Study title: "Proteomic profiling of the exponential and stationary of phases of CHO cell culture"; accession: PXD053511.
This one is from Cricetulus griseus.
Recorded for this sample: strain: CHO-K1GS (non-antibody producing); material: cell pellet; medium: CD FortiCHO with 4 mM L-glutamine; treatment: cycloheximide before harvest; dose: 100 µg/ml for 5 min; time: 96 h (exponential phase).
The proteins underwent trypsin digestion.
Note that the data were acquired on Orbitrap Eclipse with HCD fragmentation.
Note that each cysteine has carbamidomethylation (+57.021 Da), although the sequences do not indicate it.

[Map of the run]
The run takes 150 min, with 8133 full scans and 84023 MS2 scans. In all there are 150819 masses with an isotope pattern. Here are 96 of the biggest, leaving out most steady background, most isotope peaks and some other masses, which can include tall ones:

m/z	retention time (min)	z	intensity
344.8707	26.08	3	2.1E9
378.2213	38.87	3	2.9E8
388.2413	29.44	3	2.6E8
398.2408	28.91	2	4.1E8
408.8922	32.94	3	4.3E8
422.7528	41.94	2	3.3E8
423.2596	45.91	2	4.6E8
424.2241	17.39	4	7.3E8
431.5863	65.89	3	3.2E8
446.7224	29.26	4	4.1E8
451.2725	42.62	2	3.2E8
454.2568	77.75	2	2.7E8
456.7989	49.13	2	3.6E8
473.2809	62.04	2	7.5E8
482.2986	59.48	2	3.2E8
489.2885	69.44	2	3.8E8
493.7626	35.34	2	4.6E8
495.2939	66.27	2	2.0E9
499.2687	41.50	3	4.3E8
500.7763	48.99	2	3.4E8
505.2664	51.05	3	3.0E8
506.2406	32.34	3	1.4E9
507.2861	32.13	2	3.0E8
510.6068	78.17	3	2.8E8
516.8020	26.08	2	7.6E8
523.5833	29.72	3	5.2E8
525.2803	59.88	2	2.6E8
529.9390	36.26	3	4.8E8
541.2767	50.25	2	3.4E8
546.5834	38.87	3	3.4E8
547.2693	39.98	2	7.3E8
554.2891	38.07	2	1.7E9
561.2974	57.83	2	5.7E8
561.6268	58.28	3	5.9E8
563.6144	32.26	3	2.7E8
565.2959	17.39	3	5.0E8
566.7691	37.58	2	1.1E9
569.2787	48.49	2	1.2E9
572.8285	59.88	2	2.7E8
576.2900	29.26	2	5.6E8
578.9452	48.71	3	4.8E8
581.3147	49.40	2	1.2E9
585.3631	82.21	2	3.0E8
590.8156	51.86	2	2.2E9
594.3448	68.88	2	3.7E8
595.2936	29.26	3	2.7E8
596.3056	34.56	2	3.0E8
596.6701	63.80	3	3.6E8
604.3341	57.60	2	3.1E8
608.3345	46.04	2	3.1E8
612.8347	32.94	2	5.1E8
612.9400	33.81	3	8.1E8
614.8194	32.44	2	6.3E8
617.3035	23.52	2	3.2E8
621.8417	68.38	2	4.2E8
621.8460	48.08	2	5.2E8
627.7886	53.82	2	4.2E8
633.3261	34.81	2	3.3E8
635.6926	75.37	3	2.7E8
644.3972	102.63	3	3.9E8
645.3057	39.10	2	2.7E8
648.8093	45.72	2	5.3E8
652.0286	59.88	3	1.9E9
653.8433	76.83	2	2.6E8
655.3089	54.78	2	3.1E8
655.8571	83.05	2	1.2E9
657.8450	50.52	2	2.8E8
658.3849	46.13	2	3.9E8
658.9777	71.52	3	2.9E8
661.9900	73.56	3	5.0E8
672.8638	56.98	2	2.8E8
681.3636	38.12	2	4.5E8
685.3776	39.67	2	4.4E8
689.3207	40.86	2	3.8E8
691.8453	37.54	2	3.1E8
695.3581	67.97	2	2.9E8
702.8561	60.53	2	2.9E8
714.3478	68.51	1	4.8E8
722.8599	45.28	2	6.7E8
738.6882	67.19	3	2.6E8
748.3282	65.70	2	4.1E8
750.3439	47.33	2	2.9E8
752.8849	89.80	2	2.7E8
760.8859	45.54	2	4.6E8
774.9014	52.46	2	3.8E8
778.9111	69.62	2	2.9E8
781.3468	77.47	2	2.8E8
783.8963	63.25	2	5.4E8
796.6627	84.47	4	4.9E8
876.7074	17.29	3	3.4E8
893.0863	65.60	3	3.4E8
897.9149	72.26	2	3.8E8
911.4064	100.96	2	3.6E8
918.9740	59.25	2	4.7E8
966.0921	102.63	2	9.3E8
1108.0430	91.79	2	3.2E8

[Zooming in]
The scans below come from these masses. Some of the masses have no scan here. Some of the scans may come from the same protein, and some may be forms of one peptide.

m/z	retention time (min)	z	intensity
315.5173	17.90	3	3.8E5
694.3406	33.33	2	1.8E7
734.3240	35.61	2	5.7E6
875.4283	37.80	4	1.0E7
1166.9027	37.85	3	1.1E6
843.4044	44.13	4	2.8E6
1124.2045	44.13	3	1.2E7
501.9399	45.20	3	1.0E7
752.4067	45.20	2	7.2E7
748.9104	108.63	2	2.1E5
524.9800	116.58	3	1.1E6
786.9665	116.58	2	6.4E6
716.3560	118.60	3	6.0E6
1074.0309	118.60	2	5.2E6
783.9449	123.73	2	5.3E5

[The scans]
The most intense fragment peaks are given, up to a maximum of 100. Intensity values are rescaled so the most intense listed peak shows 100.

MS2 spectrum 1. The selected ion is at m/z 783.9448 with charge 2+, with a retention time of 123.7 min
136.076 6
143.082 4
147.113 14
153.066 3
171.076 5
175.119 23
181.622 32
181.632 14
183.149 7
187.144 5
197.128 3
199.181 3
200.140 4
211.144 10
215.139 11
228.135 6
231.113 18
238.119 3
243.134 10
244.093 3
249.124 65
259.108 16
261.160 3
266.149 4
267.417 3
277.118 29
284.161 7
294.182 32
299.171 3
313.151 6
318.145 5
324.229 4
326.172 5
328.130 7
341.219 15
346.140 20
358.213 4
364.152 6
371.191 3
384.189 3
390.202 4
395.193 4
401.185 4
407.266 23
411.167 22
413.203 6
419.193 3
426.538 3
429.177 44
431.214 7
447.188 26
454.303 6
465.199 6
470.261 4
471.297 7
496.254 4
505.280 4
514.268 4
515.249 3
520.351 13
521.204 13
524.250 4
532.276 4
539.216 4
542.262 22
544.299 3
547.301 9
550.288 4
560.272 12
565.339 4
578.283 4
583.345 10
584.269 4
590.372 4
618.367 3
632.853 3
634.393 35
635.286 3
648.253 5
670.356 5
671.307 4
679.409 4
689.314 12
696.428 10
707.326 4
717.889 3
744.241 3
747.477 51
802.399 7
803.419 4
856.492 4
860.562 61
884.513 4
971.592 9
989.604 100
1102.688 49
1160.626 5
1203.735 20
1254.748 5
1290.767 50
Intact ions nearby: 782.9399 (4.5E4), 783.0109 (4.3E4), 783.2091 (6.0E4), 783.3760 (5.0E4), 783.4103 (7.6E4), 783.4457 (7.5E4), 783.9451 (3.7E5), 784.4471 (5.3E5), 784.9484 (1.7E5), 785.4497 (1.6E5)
ID: EFSTLELLNILFK [99%]
What each peak is:
989.604	y8
249.124	a2
860.562	y7
747.477	y6
1290.767	y11
1102.688	y9
634.393	y5
294.182	y2
277.118	b2
447.188	b4-H2O
407.266	y3
1203.735	y10
346.140	b3-H2O
259.108	b2-H2O
341.219	internal LLN
147.113	y1
520.351	y4
689.314	b6-H2O
560.272	b5-H2O
215.139	internal TL
243.134	internal LE
971.592	y8-H2O
802.399	b7-H2O
431.214	internal STLE
228.135	internal LN
364.152	b3
465.199	b4
454.303	internal LLNI
187.144	internal TL-CO
1160.626	b10
550.288	a5
578.283	b5
470.261	internal ELLN
200.140	internal LN-CO
707.326	b6
197.128	internal TL-H2O
261.160	internal LF

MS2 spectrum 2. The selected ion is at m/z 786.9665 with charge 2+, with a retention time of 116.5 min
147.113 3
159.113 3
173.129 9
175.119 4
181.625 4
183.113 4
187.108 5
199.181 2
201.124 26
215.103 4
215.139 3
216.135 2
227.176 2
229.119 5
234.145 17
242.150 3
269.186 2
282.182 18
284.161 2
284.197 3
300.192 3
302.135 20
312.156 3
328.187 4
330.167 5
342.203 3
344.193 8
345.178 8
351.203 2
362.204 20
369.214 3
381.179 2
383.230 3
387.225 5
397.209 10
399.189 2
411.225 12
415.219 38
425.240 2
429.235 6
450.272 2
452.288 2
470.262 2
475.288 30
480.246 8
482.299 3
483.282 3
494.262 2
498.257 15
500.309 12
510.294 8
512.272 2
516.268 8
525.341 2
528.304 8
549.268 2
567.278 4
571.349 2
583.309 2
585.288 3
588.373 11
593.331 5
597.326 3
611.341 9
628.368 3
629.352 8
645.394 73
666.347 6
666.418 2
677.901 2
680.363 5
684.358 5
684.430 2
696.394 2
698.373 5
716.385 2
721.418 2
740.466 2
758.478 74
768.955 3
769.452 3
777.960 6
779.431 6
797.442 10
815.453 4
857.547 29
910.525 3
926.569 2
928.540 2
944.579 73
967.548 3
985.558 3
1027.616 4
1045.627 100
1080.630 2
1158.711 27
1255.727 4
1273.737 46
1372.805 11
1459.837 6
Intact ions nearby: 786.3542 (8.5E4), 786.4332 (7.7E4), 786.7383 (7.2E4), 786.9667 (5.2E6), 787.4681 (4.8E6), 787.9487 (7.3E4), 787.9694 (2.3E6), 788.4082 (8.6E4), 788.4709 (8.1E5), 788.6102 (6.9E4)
ID: LSVDLTSVLGLLQSK [99%]
What each peak is:
1045.627	y10
758.478	y7
645.394	y6
944.579	y9
1273.737	y12
415.219	b4
475.288	y4
857.547	y8
1158.711	y11
201.124	b2
302.135	internal SVD
362.204	y3
282.182	b3-H2O
234.145	y2
500.309	a5
1372.805	y13
588.373	y5
397.209	b4-H2O
797.442	b8-H2O
173.129	a2
611.341	b6-H2O
345.178	y3-NH3
528.304	b5
510.294	b5-H2O
344.193	y3-H2O
629.352	b6
1459.837	y14
429.235	internal VDLT
777.960	precursor-H2O(2+)
698.373	b7-H2O
387.225	a4
229.119	internal DL
187.108	internal SV
330.167	internal DLT
815.453	b8
1027.616	y10-H2O
1255.727	y12-H2O
328.187	internal VDL
183.113	b2-H2O
215.103	internal VD
910.525	b9-H2O
967.548	b10-H2O
147.113	y1
300.192	b3
312.156	internal DLT-H2O
628.368	y6-NH3
159.113	internal SV-CO
284.197	internal LGL
242.150	internal LQ
215.139	internal LT
985.558	b10
716.385	b7
227.176	internal LL
571.349	y5-NH3
677.901	y13-H2O(2+)
721.418	y14-H2O(2+)
1080.630	b11-H2O
926.569	y9-H2O
216.135	y2-H2O
199.181	internal LL-CO
928.540	b9
740.466	y7-H2O

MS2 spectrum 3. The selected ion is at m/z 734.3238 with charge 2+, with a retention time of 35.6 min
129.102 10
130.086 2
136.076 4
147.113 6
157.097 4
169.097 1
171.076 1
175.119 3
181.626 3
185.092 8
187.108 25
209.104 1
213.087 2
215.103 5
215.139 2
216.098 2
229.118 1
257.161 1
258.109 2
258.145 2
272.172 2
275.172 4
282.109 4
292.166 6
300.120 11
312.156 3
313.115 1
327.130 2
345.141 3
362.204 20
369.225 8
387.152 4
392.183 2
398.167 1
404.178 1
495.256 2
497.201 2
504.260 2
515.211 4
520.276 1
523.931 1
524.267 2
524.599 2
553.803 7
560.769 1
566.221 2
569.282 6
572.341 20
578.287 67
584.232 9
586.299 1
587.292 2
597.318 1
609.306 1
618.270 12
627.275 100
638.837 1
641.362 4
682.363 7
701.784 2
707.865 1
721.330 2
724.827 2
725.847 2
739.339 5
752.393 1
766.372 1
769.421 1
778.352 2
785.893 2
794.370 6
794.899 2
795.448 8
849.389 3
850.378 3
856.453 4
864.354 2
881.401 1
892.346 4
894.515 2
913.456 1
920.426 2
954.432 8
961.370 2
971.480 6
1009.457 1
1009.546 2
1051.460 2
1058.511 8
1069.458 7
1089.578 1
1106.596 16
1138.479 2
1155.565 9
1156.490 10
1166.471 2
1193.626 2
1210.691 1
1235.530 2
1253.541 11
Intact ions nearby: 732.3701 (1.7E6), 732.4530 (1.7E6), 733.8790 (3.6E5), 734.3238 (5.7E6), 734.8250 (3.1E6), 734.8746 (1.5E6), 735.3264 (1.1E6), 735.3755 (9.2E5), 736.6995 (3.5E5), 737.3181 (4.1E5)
ID: DVPSDSQS[Phospho]PISQK [99%]
What each peak is:
627.275	y11(2+)
578.287	y11-H3PO4(2+)
187.108	a2
362.204	y3
572.341	y5
618.270	y11-H2O(2+)
1253.541	y11
300.120	internal PSD
1156.490	y10
129.102	y1-H2O
1155.565	y11-H3PO4
1058.511	y10-H3PO4
954.432	y8
185.092	internal PS
1069.458	y9
147.113	y1
971.480	y9-H3PO4
215.103	b2
739.339	y6
856.453	y8-H3PO4
641.362	y6-H3PO4
515.211	internal PSDSQ
157.097	internal PS-CO
282.109	internal PSD-H2O
387.152	internal PSDS
275.172	y2
849.389	y7-H2O
850.378	y7-NH3
312.156	b3
258.145	y2-NH3
130.086	y1-NH3
216.098	internal SQ
721.330	y6-H2O
1138.479	y10-H2O
1235.530	y11-H2O
257.161	y2-H2O
769.421	y7-H3PO4

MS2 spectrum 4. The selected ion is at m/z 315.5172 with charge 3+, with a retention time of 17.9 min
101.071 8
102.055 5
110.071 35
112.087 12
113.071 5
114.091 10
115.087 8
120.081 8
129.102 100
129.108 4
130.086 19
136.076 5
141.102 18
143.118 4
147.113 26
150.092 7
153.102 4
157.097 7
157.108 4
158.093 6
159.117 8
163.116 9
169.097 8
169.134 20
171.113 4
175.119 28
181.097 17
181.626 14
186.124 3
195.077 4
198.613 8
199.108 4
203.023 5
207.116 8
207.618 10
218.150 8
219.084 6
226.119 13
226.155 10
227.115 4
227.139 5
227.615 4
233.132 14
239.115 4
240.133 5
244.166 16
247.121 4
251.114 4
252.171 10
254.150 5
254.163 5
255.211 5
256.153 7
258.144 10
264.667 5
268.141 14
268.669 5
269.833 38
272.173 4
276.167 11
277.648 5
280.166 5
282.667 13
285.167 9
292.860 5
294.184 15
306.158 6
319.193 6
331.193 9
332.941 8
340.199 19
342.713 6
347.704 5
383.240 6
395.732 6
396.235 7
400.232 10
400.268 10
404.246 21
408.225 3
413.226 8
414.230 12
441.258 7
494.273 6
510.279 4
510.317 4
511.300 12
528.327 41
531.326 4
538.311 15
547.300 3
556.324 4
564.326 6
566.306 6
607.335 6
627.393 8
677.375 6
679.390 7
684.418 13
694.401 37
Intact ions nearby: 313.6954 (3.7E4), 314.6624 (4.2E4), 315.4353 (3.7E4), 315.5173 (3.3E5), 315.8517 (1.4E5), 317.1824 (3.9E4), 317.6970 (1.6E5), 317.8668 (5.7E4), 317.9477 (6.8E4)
ID: M[Oxidation]LGVQRPK [99%]
What each peak is:
129.102	y1-H2O
528.327	y4
147.113	y1
130.086	y1-NH3
244.166	y2
294.184	precursor-CH4SO(3+)
233.132	a2
684.418	y6
511.300	y4-NH3
112.087	immonium R-NH3
400.268	y3
226.155	y2-H2O
101.071	immonium Q
627.393	y5
256.153	y4-NH3(2+)
383.240	y3-NH3
342.713	y6(2+)
254.150	b3-CH4SO
264.667	y4(2+)
227.139	y2-NH3
510.317	y4-H2O

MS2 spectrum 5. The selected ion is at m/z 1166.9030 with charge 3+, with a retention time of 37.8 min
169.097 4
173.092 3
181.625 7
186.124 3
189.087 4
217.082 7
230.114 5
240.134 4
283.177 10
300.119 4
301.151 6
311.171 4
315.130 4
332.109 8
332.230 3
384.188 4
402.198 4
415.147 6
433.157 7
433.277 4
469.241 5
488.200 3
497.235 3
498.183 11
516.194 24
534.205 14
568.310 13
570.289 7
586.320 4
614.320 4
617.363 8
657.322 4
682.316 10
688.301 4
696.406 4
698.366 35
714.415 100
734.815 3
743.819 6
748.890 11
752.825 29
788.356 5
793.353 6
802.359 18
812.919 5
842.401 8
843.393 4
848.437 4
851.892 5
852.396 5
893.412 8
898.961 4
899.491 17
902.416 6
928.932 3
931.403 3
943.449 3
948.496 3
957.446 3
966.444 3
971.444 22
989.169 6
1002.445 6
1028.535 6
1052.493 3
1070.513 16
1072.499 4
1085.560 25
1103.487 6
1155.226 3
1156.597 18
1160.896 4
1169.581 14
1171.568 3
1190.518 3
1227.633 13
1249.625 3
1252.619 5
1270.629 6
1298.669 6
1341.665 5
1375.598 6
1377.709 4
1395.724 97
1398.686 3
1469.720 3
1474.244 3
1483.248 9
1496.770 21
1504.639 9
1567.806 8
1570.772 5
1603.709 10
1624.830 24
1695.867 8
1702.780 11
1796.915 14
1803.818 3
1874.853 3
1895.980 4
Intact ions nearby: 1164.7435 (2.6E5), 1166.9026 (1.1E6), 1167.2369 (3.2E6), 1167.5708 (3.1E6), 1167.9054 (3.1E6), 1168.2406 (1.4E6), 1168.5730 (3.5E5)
ID: SEDTTPGKDATSGQEVVTAGATPAAAGEGQPPSTGKK [99%]
What each peak is:
714.415	y7
1395.724	y15
698.366	y15(2+)
752.825	b15(2+)
1085.560	y11
1624.830	y18
516.194	b5-H2O
1496.770	y16
802.359	b16(2+)
1156.597	y12
899.491	y9
534.205	b5
1796.915	y20
1227.633	y13
568.310	internal PPSTGK
748.890	y16(2+)
1702.780	b17
283.177	internal PGK
1603.709	b16
1483.248	y32(2+)
1504.639	b15
332.109	b3
1695.867	y19
617.363	y6
893.412	b18-H2O(2+)
1567.806	y17
217.082	b2
570.289	y12-NH3(2+)
433.157	b4
1028.535	y10
743.819	b15-H2O(2+)
902.416	b18(2+)
1103.487	b11
1298.669	y14
415.147	b4-H2O
1002.445	b10
793.353	b16-H2O(2+)
1375.598	b14
301.151	internal GKD
852.396	b17(2+) 13C
230.114	internal TAG
851.892	b17(2+)
469.241	internal PGKDA
812.919	y18(2+)
240.134	internal PAA
614.320	y13(2+)
311.171	internal PAAA
1160.896	precursor-H2O(3+)
696.406	y7-H2O
848.437	y19(2+)
169.097	internal PA
1895.980	y21
189.087	a2
433.277	y4
1377.709	y15-H2O
688.301	b14(2+)
898.961	y20(2+)
315.130	internal GQE
332.230	y3
931.403	b9
1803.818	b18
1052.493	b22(2+)
1474.244	y32-H2O(2+)
966.444	b20(2+)
928.932	b19-H2O(2+)
1190.518	b12
497.235	internal PAAAGE
1874.853	b19
186.124	internal GK
173.092	internal AT
948.496	y21(2+)
957.446	b20-H2O(2+)

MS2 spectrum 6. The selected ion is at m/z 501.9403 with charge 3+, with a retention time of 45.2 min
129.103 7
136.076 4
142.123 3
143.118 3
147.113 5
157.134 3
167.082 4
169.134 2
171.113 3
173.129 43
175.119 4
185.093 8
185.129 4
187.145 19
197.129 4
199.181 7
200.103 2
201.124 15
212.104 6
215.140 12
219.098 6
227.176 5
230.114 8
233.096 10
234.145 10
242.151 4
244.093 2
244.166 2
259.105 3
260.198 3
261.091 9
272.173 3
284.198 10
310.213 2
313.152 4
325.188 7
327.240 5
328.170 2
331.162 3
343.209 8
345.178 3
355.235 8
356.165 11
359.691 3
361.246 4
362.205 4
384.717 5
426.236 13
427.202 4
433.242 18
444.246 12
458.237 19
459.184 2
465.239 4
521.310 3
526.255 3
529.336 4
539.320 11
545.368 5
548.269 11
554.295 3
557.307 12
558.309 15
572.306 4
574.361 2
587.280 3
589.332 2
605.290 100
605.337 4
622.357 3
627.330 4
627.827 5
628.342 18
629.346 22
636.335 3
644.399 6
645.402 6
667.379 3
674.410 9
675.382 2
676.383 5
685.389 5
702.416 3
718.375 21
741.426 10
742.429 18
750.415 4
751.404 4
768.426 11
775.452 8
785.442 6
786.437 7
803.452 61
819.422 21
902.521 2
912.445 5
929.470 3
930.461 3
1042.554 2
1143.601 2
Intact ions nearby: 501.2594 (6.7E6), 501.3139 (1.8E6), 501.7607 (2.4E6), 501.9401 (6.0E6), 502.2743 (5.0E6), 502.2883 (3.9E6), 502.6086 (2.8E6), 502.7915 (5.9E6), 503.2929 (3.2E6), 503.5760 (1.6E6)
ID: LTQTLQTLGDAQSK [99%]
What each peak is:
605.290	y6
718.375	y7
819.422	y8
187.145	a2
433.242	y4
426.236	b4-H2O
444.246	b4
215.140	b2
539.320	b5-H2O
548.269	y5
768.426	b7-H2O
234.145	y2
325.188	b3-H2O
129.103	y1-H2O
786.437	b7
147.113	y1
685.389	b6
362.205	y3
313.152	internal TQT-H2O
465.239	y9-H2O(2+)
197.129	b2-H2O
572.306	y11-H2O(2+)
930.461	y9-NH3
667.379	b6-H2O
929.470	y9-H2O
345.178	y3-NH3
587.280	y6-H2O
359.691	y7(2+)
331.162	internal TQT
636.335	y12-H2O(2+)
244.093	internal GDA
1042.554	y10-H2O
1143.601	y11-H2O
Likely also present: EMLAVDAPR [z=2] - y1 175.119, b2 261.091, y2 272.173, y3 343.209, y4 458.237, y5 557.307, y6 628.342, y7 741.426

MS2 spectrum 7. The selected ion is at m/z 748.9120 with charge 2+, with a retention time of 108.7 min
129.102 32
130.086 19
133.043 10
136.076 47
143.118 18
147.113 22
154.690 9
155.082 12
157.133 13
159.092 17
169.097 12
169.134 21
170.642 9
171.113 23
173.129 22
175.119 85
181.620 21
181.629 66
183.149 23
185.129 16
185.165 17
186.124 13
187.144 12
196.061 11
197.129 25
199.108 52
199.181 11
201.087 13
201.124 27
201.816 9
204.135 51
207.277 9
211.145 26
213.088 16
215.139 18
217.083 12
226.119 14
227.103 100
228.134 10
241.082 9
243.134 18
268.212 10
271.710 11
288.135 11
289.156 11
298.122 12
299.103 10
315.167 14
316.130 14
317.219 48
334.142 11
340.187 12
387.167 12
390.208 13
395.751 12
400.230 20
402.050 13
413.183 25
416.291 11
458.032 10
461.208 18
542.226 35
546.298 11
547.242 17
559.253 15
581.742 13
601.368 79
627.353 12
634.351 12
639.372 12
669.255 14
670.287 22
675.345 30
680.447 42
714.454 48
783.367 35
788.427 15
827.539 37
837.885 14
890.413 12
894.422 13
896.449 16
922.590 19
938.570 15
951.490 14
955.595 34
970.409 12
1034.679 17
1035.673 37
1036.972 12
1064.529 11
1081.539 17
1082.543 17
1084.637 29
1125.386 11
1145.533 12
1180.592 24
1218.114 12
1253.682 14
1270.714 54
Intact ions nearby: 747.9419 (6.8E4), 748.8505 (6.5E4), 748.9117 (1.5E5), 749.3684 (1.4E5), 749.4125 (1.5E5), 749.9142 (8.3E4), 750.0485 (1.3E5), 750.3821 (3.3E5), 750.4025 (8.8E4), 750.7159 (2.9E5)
ID: PEWEQLIGQVLGK [99%]
What each peak is:
227.103	b2
601.368	y6
1270.714	y11
199.108	a2
204.135	y2
714.454	y7
317.219	y3
827.539	y8
783.367	b6
542.226	b4
955.595	y9
129.102	y1-H2O
1084.637	y10
413.183	b3
1180.592	b10
147.113	y1
670.287	b5
130.086	y1-NH3
1082.543	b9 13C
1081.539	b9
159.092	immonium W
896.449	b7
938.570	y9-NH3
1253.682	y11-NH3
186.124	y2-H2O
627.353	y11-NH3(2+)
416.291	y4

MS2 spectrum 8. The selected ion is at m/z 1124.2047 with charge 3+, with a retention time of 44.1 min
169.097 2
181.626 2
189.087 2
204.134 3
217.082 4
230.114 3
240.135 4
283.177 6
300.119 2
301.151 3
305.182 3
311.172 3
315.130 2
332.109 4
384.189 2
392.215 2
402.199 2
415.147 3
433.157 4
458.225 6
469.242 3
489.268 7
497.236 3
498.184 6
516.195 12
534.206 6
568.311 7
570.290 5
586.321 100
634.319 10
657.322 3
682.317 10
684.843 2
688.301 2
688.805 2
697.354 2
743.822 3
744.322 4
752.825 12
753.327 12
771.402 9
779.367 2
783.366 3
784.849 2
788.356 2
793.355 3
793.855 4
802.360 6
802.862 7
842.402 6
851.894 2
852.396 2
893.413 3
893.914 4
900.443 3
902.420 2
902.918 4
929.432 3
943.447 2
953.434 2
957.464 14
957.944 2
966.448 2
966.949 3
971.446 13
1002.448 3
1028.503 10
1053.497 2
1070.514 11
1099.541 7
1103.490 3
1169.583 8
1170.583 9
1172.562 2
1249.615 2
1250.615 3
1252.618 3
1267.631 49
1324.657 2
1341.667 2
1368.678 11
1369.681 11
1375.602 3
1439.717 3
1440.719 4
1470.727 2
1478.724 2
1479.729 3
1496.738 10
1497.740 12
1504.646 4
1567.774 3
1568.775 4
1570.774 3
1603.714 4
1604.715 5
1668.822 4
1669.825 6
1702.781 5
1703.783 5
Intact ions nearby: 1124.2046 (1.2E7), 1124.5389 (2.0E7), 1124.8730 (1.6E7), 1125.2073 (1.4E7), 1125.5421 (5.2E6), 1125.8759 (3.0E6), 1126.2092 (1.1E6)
Against scan 5, this peptide measures about 128.09 Da lighter. Shared peaks include scan 5's b15, b15(2+), b16, b16(2+), b17, b17(2+), b18(2+) and b20(2+). Shifted by that mass: scan 5's y3 to 204.134 (y2 here), y4 to 305.182 (y3 here), y6 to 489.268 (y5 here), y7 to 586.321 (y6 here), y9 to 771.402 (y8 here).
ID: SEDTTPGKDATSGQEVVTAGATPAAAGEGQPPSTGK [99%]
What each peak is:
586.321	y6
1267.631	y14
957.464	y10
753.327	b15(2+) 13C
1497.740	y17 13C
752.825	b15(2+)
516.195	b5-H2O
1369.681	y15 13C
1368.678	y15
1028.503	y11
1496.738	y17
634.319	y14(2+)
1170.583	y13
771.402	y8
1099.541	y12
568.311	y6-H2O
489.268	y5
802.862	b16(2+) 13C
534.206	b5
802.360	b16(2+)
1669.825	y19 13C
283.177	internal PGK
1703.783	b17 13C
570.290	internal PGKDAT
1604.715	b16 13C
1702.781	b17
332.109	b3
1603.714	b16
433.157	b4
217.082	b2
1668.822	y19
1504.646	b15
893.914	b18-H2O(2+) 13C
1568.775	y18 13C
793.855	b16-H2O(2+) 13C
240.135	internal PAA
1440.719	y16 13C
902.918	b18(2+) 13C
744.322	b15-H2O(2+) 13C
230.114	internal TAG
1439.717	y16
469.242	internal PGKDA
1567.774	y18
305.182	y3
1103.490	b11
793.355	b16-H2O(2+)
301.151	internal GKD
1002.448	b10
966.949	b20(2+) 13C
311.172	internal PAAA
415.147	b4-H2O
743.822	b15-H2O(2+)
893.413	b18-H2O(2+)
204.134	y2
1250.615	y14-NH3
497.236	internal PAAAGE
1479.729	y17-H2O 13C
1375.602	b14
900.443	y9
852.396	b17(2+) 13C
169.097	internal PA
688.805	b14(2+) 13C
315.130	internal GQE
902.420	b18(2+)
697.354	y7-NH3
966.448	b20(2+)
688.301	b14(2+)
189.087	a2
851.894	b17(2+)
1478.724	y17-H2O
684.843	y15(2+)
392.215	y4
1249.615	y14-H2O

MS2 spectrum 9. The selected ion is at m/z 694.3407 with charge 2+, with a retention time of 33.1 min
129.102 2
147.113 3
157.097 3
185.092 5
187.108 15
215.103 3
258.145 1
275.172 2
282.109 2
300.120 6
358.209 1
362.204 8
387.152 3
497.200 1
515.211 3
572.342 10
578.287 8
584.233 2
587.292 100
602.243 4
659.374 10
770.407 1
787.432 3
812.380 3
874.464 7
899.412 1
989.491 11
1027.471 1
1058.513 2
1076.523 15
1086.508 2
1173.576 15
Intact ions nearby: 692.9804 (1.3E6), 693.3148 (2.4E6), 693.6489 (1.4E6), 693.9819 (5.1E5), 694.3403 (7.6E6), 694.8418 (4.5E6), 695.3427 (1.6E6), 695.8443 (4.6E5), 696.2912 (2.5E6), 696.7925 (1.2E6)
Relative to scan 3, the neutral mass is about 79.97 Da lighter. Recurring here: scan 3's b2, y1, y2, y3 and y5. Moved by the same mass: scan 3's y6 to 659.374, y8 to 874.464, y9 to 989.491, y10 to 1076.523, y11 to 1173.576.
ID: DVPSDSQSPISQK [99%]
What each peak is:
587.292	y11(2+)
187.108	a2
1173.576	y11
1076.523	y10
989.491	y9
659.374	y6
572.342	y5
578.287	y11-H2O(2+)
362.204	y3
874.464	y8
300.120	internal PSD
185.092	internal PS
602.243	internal PSDSQS
515.211	internal PSDSQ
215.103	b2
157.097	internal PS-CO
787.432	y7
387.152	internal PSDS
147.113	y1
282.109	internal PSD-H2O
129.102	y1-H2O
275.172	y2
1058.513	y10-H2O
770.407	y7-NH3
258.145	y2-NH3

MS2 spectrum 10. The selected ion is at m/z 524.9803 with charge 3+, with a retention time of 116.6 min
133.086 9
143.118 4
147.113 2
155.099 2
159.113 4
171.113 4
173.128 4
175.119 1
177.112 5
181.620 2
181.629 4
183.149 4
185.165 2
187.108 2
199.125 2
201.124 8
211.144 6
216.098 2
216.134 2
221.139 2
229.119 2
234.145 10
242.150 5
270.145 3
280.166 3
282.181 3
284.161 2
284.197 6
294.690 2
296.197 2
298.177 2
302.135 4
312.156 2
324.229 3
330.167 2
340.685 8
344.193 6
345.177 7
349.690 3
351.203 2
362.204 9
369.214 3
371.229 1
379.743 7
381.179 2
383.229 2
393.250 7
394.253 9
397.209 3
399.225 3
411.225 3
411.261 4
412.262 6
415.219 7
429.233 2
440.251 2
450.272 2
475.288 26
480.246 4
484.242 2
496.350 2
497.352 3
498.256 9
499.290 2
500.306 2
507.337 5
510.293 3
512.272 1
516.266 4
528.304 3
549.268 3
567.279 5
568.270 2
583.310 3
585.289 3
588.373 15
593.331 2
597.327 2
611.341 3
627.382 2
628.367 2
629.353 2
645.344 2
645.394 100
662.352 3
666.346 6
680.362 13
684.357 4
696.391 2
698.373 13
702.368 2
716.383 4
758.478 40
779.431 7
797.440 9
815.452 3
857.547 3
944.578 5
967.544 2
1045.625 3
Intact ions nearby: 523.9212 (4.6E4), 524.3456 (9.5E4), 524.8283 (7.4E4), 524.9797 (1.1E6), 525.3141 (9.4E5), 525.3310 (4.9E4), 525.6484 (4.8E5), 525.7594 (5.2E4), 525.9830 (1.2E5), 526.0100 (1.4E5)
The same neutral mass as scan 2, in a different charge state and at about the same time. The peaks in common include that scan's y3, y4, y5, y6, y7, y8, y9 and y10.
ID: LSVDLTSVLGLLQSK [99%]
What each peak is:
645.394	y6
758.478	y7
475.288	y4
588.373	y5
698.373	b7-H2O
234.145	y2
797.440	b8-H2O
362.204	y3
201.124	b2
379.743	y7(2+)
345.177	y3-NH3
415.219	b4
284.197	internal LGL
344.193	y3-H2O
242.150	internal LQ
944.578	y9
171.113	internal LG
159.113	internal SV-CO
716.383	b7
302.135	internal SVD
173.128	a2
143.118	internal LG-CO
611.341	b6-H2O
397.209	b4-H2O
857.547	y8
528.304	b5
510.293	b5-H2O
282.181	b3-H2O
815.452	b8
1045.625	y10
187.108	internal SV
330.167	internal DLT
627.382	y6-H2O
629.353	b6
147.113	y1
628.367	y6-NH3
216.134	y2-H2O
500.306	a5
294.690	y5(2+)
429.233	internal VDLT
229.119	internal DL
216.098	internal QS
967.544	b10-H2O
312.156	internal DLT-H2O
371.229	y7-NH3(2+)

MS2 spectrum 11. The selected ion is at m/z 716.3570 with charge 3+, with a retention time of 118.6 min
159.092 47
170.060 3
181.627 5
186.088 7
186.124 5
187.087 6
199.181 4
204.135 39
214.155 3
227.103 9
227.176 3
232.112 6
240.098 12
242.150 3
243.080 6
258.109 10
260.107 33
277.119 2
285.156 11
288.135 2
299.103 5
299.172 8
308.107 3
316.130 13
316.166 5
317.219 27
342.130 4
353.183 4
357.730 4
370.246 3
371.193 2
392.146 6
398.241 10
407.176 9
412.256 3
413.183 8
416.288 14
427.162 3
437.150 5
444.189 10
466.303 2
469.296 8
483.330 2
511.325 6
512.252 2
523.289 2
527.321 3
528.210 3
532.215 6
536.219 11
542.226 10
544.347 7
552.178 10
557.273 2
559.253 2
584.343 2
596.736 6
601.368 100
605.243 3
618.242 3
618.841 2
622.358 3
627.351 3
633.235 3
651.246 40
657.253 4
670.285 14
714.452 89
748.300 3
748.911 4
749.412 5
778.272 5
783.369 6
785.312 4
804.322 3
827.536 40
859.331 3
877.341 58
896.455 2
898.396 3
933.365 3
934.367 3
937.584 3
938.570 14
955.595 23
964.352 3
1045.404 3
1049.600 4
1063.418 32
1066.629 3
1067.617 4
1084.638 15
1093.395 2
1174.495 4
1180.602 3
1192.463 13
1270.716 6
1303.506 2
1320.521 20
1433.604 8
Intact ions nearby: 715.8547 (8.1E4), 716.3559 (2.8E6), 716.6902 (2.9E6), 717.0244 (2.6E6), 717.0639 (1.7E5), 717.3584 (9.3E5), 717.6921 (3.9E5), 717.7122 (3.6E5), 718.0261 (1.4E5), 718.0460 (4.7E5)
Against scan 7, the neutral mass is about 650.24 Da heavier. The peaks in common include scan 7's y3, y4, y6, y7, y8, y9, y10 and y11. Shifted by that mass: scan 7's b2 to 877.341 (b7 here), b3 to 1063.418 (b8 here), b4 to 1192.463 (b9 here), b5 to 1320.521 (b10 here), b6 to 1433.604 (b11 here).
ID: VCFEDPEWEQLIGQVLGK [99%]
What each peak is:
601.368	y6
714.452	y7
877.341	b7
159.092	immonium W
651.246	b5
827.536	y8
204.135	y2
260.107	b2
1063.418	b8
317.219	y3
955.595	y9
1320.521	b10
1084.638	y10
938.570	y9-NH3
670.285	internal PEWEQ
416.288	y4
1192.463	b9
316.130	internal EW
240.098	internal EQ-H2O
285.156	internal GQV
536.219	b4
542.226	internal PEWE
552.178	internal CFED
444.189	internal WEQ
398.241	internal IGQV
258.109	internal EQ
227.103	internal PE
407.176	b3
413.183	internal PEW
299.172	internal IGQ
1433.604	b11
544.347	y5
186.088	internal GQ
783.369	internal PEWEQL
392.146	internal FED
1270.716	y11
232.112	a2
437.150	internal CFE
186.124	y2-H2O
749.412	y13(2+) 13C
1067.617	y10-NH3
199.181	internal LI-CO
342.130	internal EDP
748.911	y13(2+)
357.730	y7(2+)
353.183	internal EQL-H2O
748.300	b6
214.155	internal QL-CO
633.235	b5-H2O
242.150	internal QL
1045.404	b8-H2O
308.107	internal CF
412.256	internal QLIG
859.331	b7-H2O
627.351	y11-NH3(2+)
528.210	internal DPEW
227.176	internal LI
527.321	y5-NH3
1066.629	y10-H2O
584.343	y6-NH3
371.193	internal EQL
288.135	internal EW-CO
277.119	internal FE
1303.506	b10-NH3
557.273	internal WEQL

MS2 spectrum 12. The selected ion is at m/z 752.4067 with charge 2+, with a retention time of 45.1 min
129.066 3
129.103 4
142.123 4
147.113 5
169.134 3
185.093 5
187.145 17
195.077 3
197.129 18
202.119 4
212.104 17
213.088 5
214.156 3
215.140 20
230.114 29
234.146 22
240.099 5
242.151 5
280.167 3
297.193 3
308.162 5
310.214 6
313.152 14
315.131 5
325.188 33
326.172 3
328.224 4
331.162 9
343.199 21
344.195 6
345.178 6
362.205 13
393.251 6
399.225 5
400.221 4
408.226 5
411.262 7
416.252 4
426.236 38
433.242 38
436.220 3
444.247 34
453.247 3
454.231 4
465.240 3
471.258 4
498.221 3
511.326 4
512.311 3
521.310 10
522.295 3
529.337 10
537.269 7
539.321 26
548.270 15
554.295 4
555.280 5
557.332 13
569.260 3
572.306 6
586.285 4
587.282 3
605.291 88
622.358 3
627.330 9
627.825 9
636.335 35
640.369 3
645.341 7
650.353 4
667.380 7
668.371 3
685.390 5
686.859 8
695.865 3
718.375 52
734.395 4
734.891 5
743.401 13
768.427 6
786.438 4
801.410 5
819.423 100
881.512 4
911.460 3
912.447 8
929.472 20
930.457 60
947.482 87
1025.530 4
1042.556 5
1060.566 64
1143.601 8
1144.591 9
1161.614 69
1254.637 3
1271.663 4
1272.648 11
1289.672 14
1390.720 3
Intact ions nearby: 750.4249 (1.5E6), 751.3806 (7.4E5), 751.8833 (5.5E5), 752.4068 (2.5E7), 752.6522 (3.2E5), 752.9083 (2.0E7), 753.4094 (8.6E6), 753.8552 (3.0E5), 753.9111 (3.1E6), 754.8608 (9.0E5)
Same neutral mass as scan 6, at another charge and at about the same time. The peaks in common include scan 6's y1, y2, y3, y4, y5, y6, y7 and y8.
ID: LTQTLQTLGDAQSK [99%]
What each peak is:
819.423	y8
605.291	y6
947.482	y9
1161.614	y11
1060.566	y10
930.457	y9-NH3
718.375	y7
426.236	b4-H2O
433.242	y4
636.335	y12-H2O(2+)
444.247	b4
325.188	b3-H2O
230.114	internal TQ
539.321	b5-H2O
234.146	y2
343.199	b3
929.472	y9-H2O
215.140	b2
197.129	b2-H2O
187.145	a2
212.104	internal TQ-H2O
548.270	y5
313.152	internal TQT-H2O
1289.672	y12
557.332	b5
743.401	precursor-H2O(2+)
362.205	y3
1272.648	y12-NH3
529.337	a5
331.162	internal TQT
1144.591	y11-NH3
686.859	y13-H2O(2+)
1143.601	y11-H2O
645.341	y12(2+)
667.380	b6-H2O
345.178	y3-NH3
768.427	b7-H2O
572.306	y11-H2O(2+)
344.195	y3-H2O
801.410	y8-H2O
685.390	b6
147.113	y1
315.131	internal DAQ
1042.556	y10-H2O
242.151	internal LQ
202.119	internal TQ-CO
881.512	b8-H2O
129.103	y1-H2O
400.221	internal QTLG
786.438	b7
1271.663	y12-H2O
471.258	internal QTLQ
416.252	a4
326.172	b3-NH3
465.240	y9-H2O(2+)
587.282	y6-H2O
695.865	y13(2+)
1390.720	y13
214.156	internal LQ-CO

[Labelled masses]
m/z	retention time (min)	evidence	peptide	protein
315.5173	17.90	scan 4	M[Oxidation]LGVQRPK	Mybbp1a
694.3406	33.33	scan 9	DVPSDSQSPISQK	Mybbp1a
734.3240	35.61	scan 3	DVPSDSQS[Phospho]PISQK	Mybbp1a
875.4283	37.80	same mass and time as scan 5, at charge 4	SEDTTPGKDATSGQEVVTAGATPAAAGEGQPPSTGKK	Mybbp1a
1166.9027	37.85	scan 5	SEDTTPGKDATSGQEVVTAGATPAAAGEGQPPSTGKK	Mybbp1a
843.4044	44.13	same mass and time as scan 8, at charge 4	SEDTTPGKDATSGQEVVTAGATPAAAGEGQPPSTGK	Mybbp1a
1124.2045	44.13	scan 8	SEDTTPGKDATSGQEVVTAGATPAAAGEGQPPSTGK	Mybbp1a
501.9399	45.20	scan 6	LTQTLQTLGDAQSK	Mybbp1a
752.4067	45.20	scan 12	LTQTLQTLGDAQSK	Mybbp1a
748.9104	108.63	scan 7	PEWEQLIGQVLGK	Mybbp1a
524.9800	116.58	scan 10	LSVDLTSVLGLLQSK	Mybbp1a
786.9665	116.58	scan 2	LSVDLTSVLGLLQSK	Mybbp1a
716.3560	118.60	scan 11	VCFEDPEWEQLIGQVLGK	Mybbp1a
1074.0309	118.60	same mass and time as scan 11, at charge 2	VCFEDPEWEQLIGQVLGK	Mybbp1a
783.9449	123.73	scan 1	EFSTLELLNILFK	Mybbp1a

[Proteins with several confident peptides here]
- Scans 1, 2, 3, 4, 5, 6, 7, 8, 9, 10, 11 and 12: 9 peptides of Myb-binding protein 1A isoform X3 (Mybbp1a, A0A9J7GDD4). These scans cover residues 1047-1078, 1084-1096, 1103-1117, 1147-1154, 1162-1174 and 1192-1228 of its 1347 residues.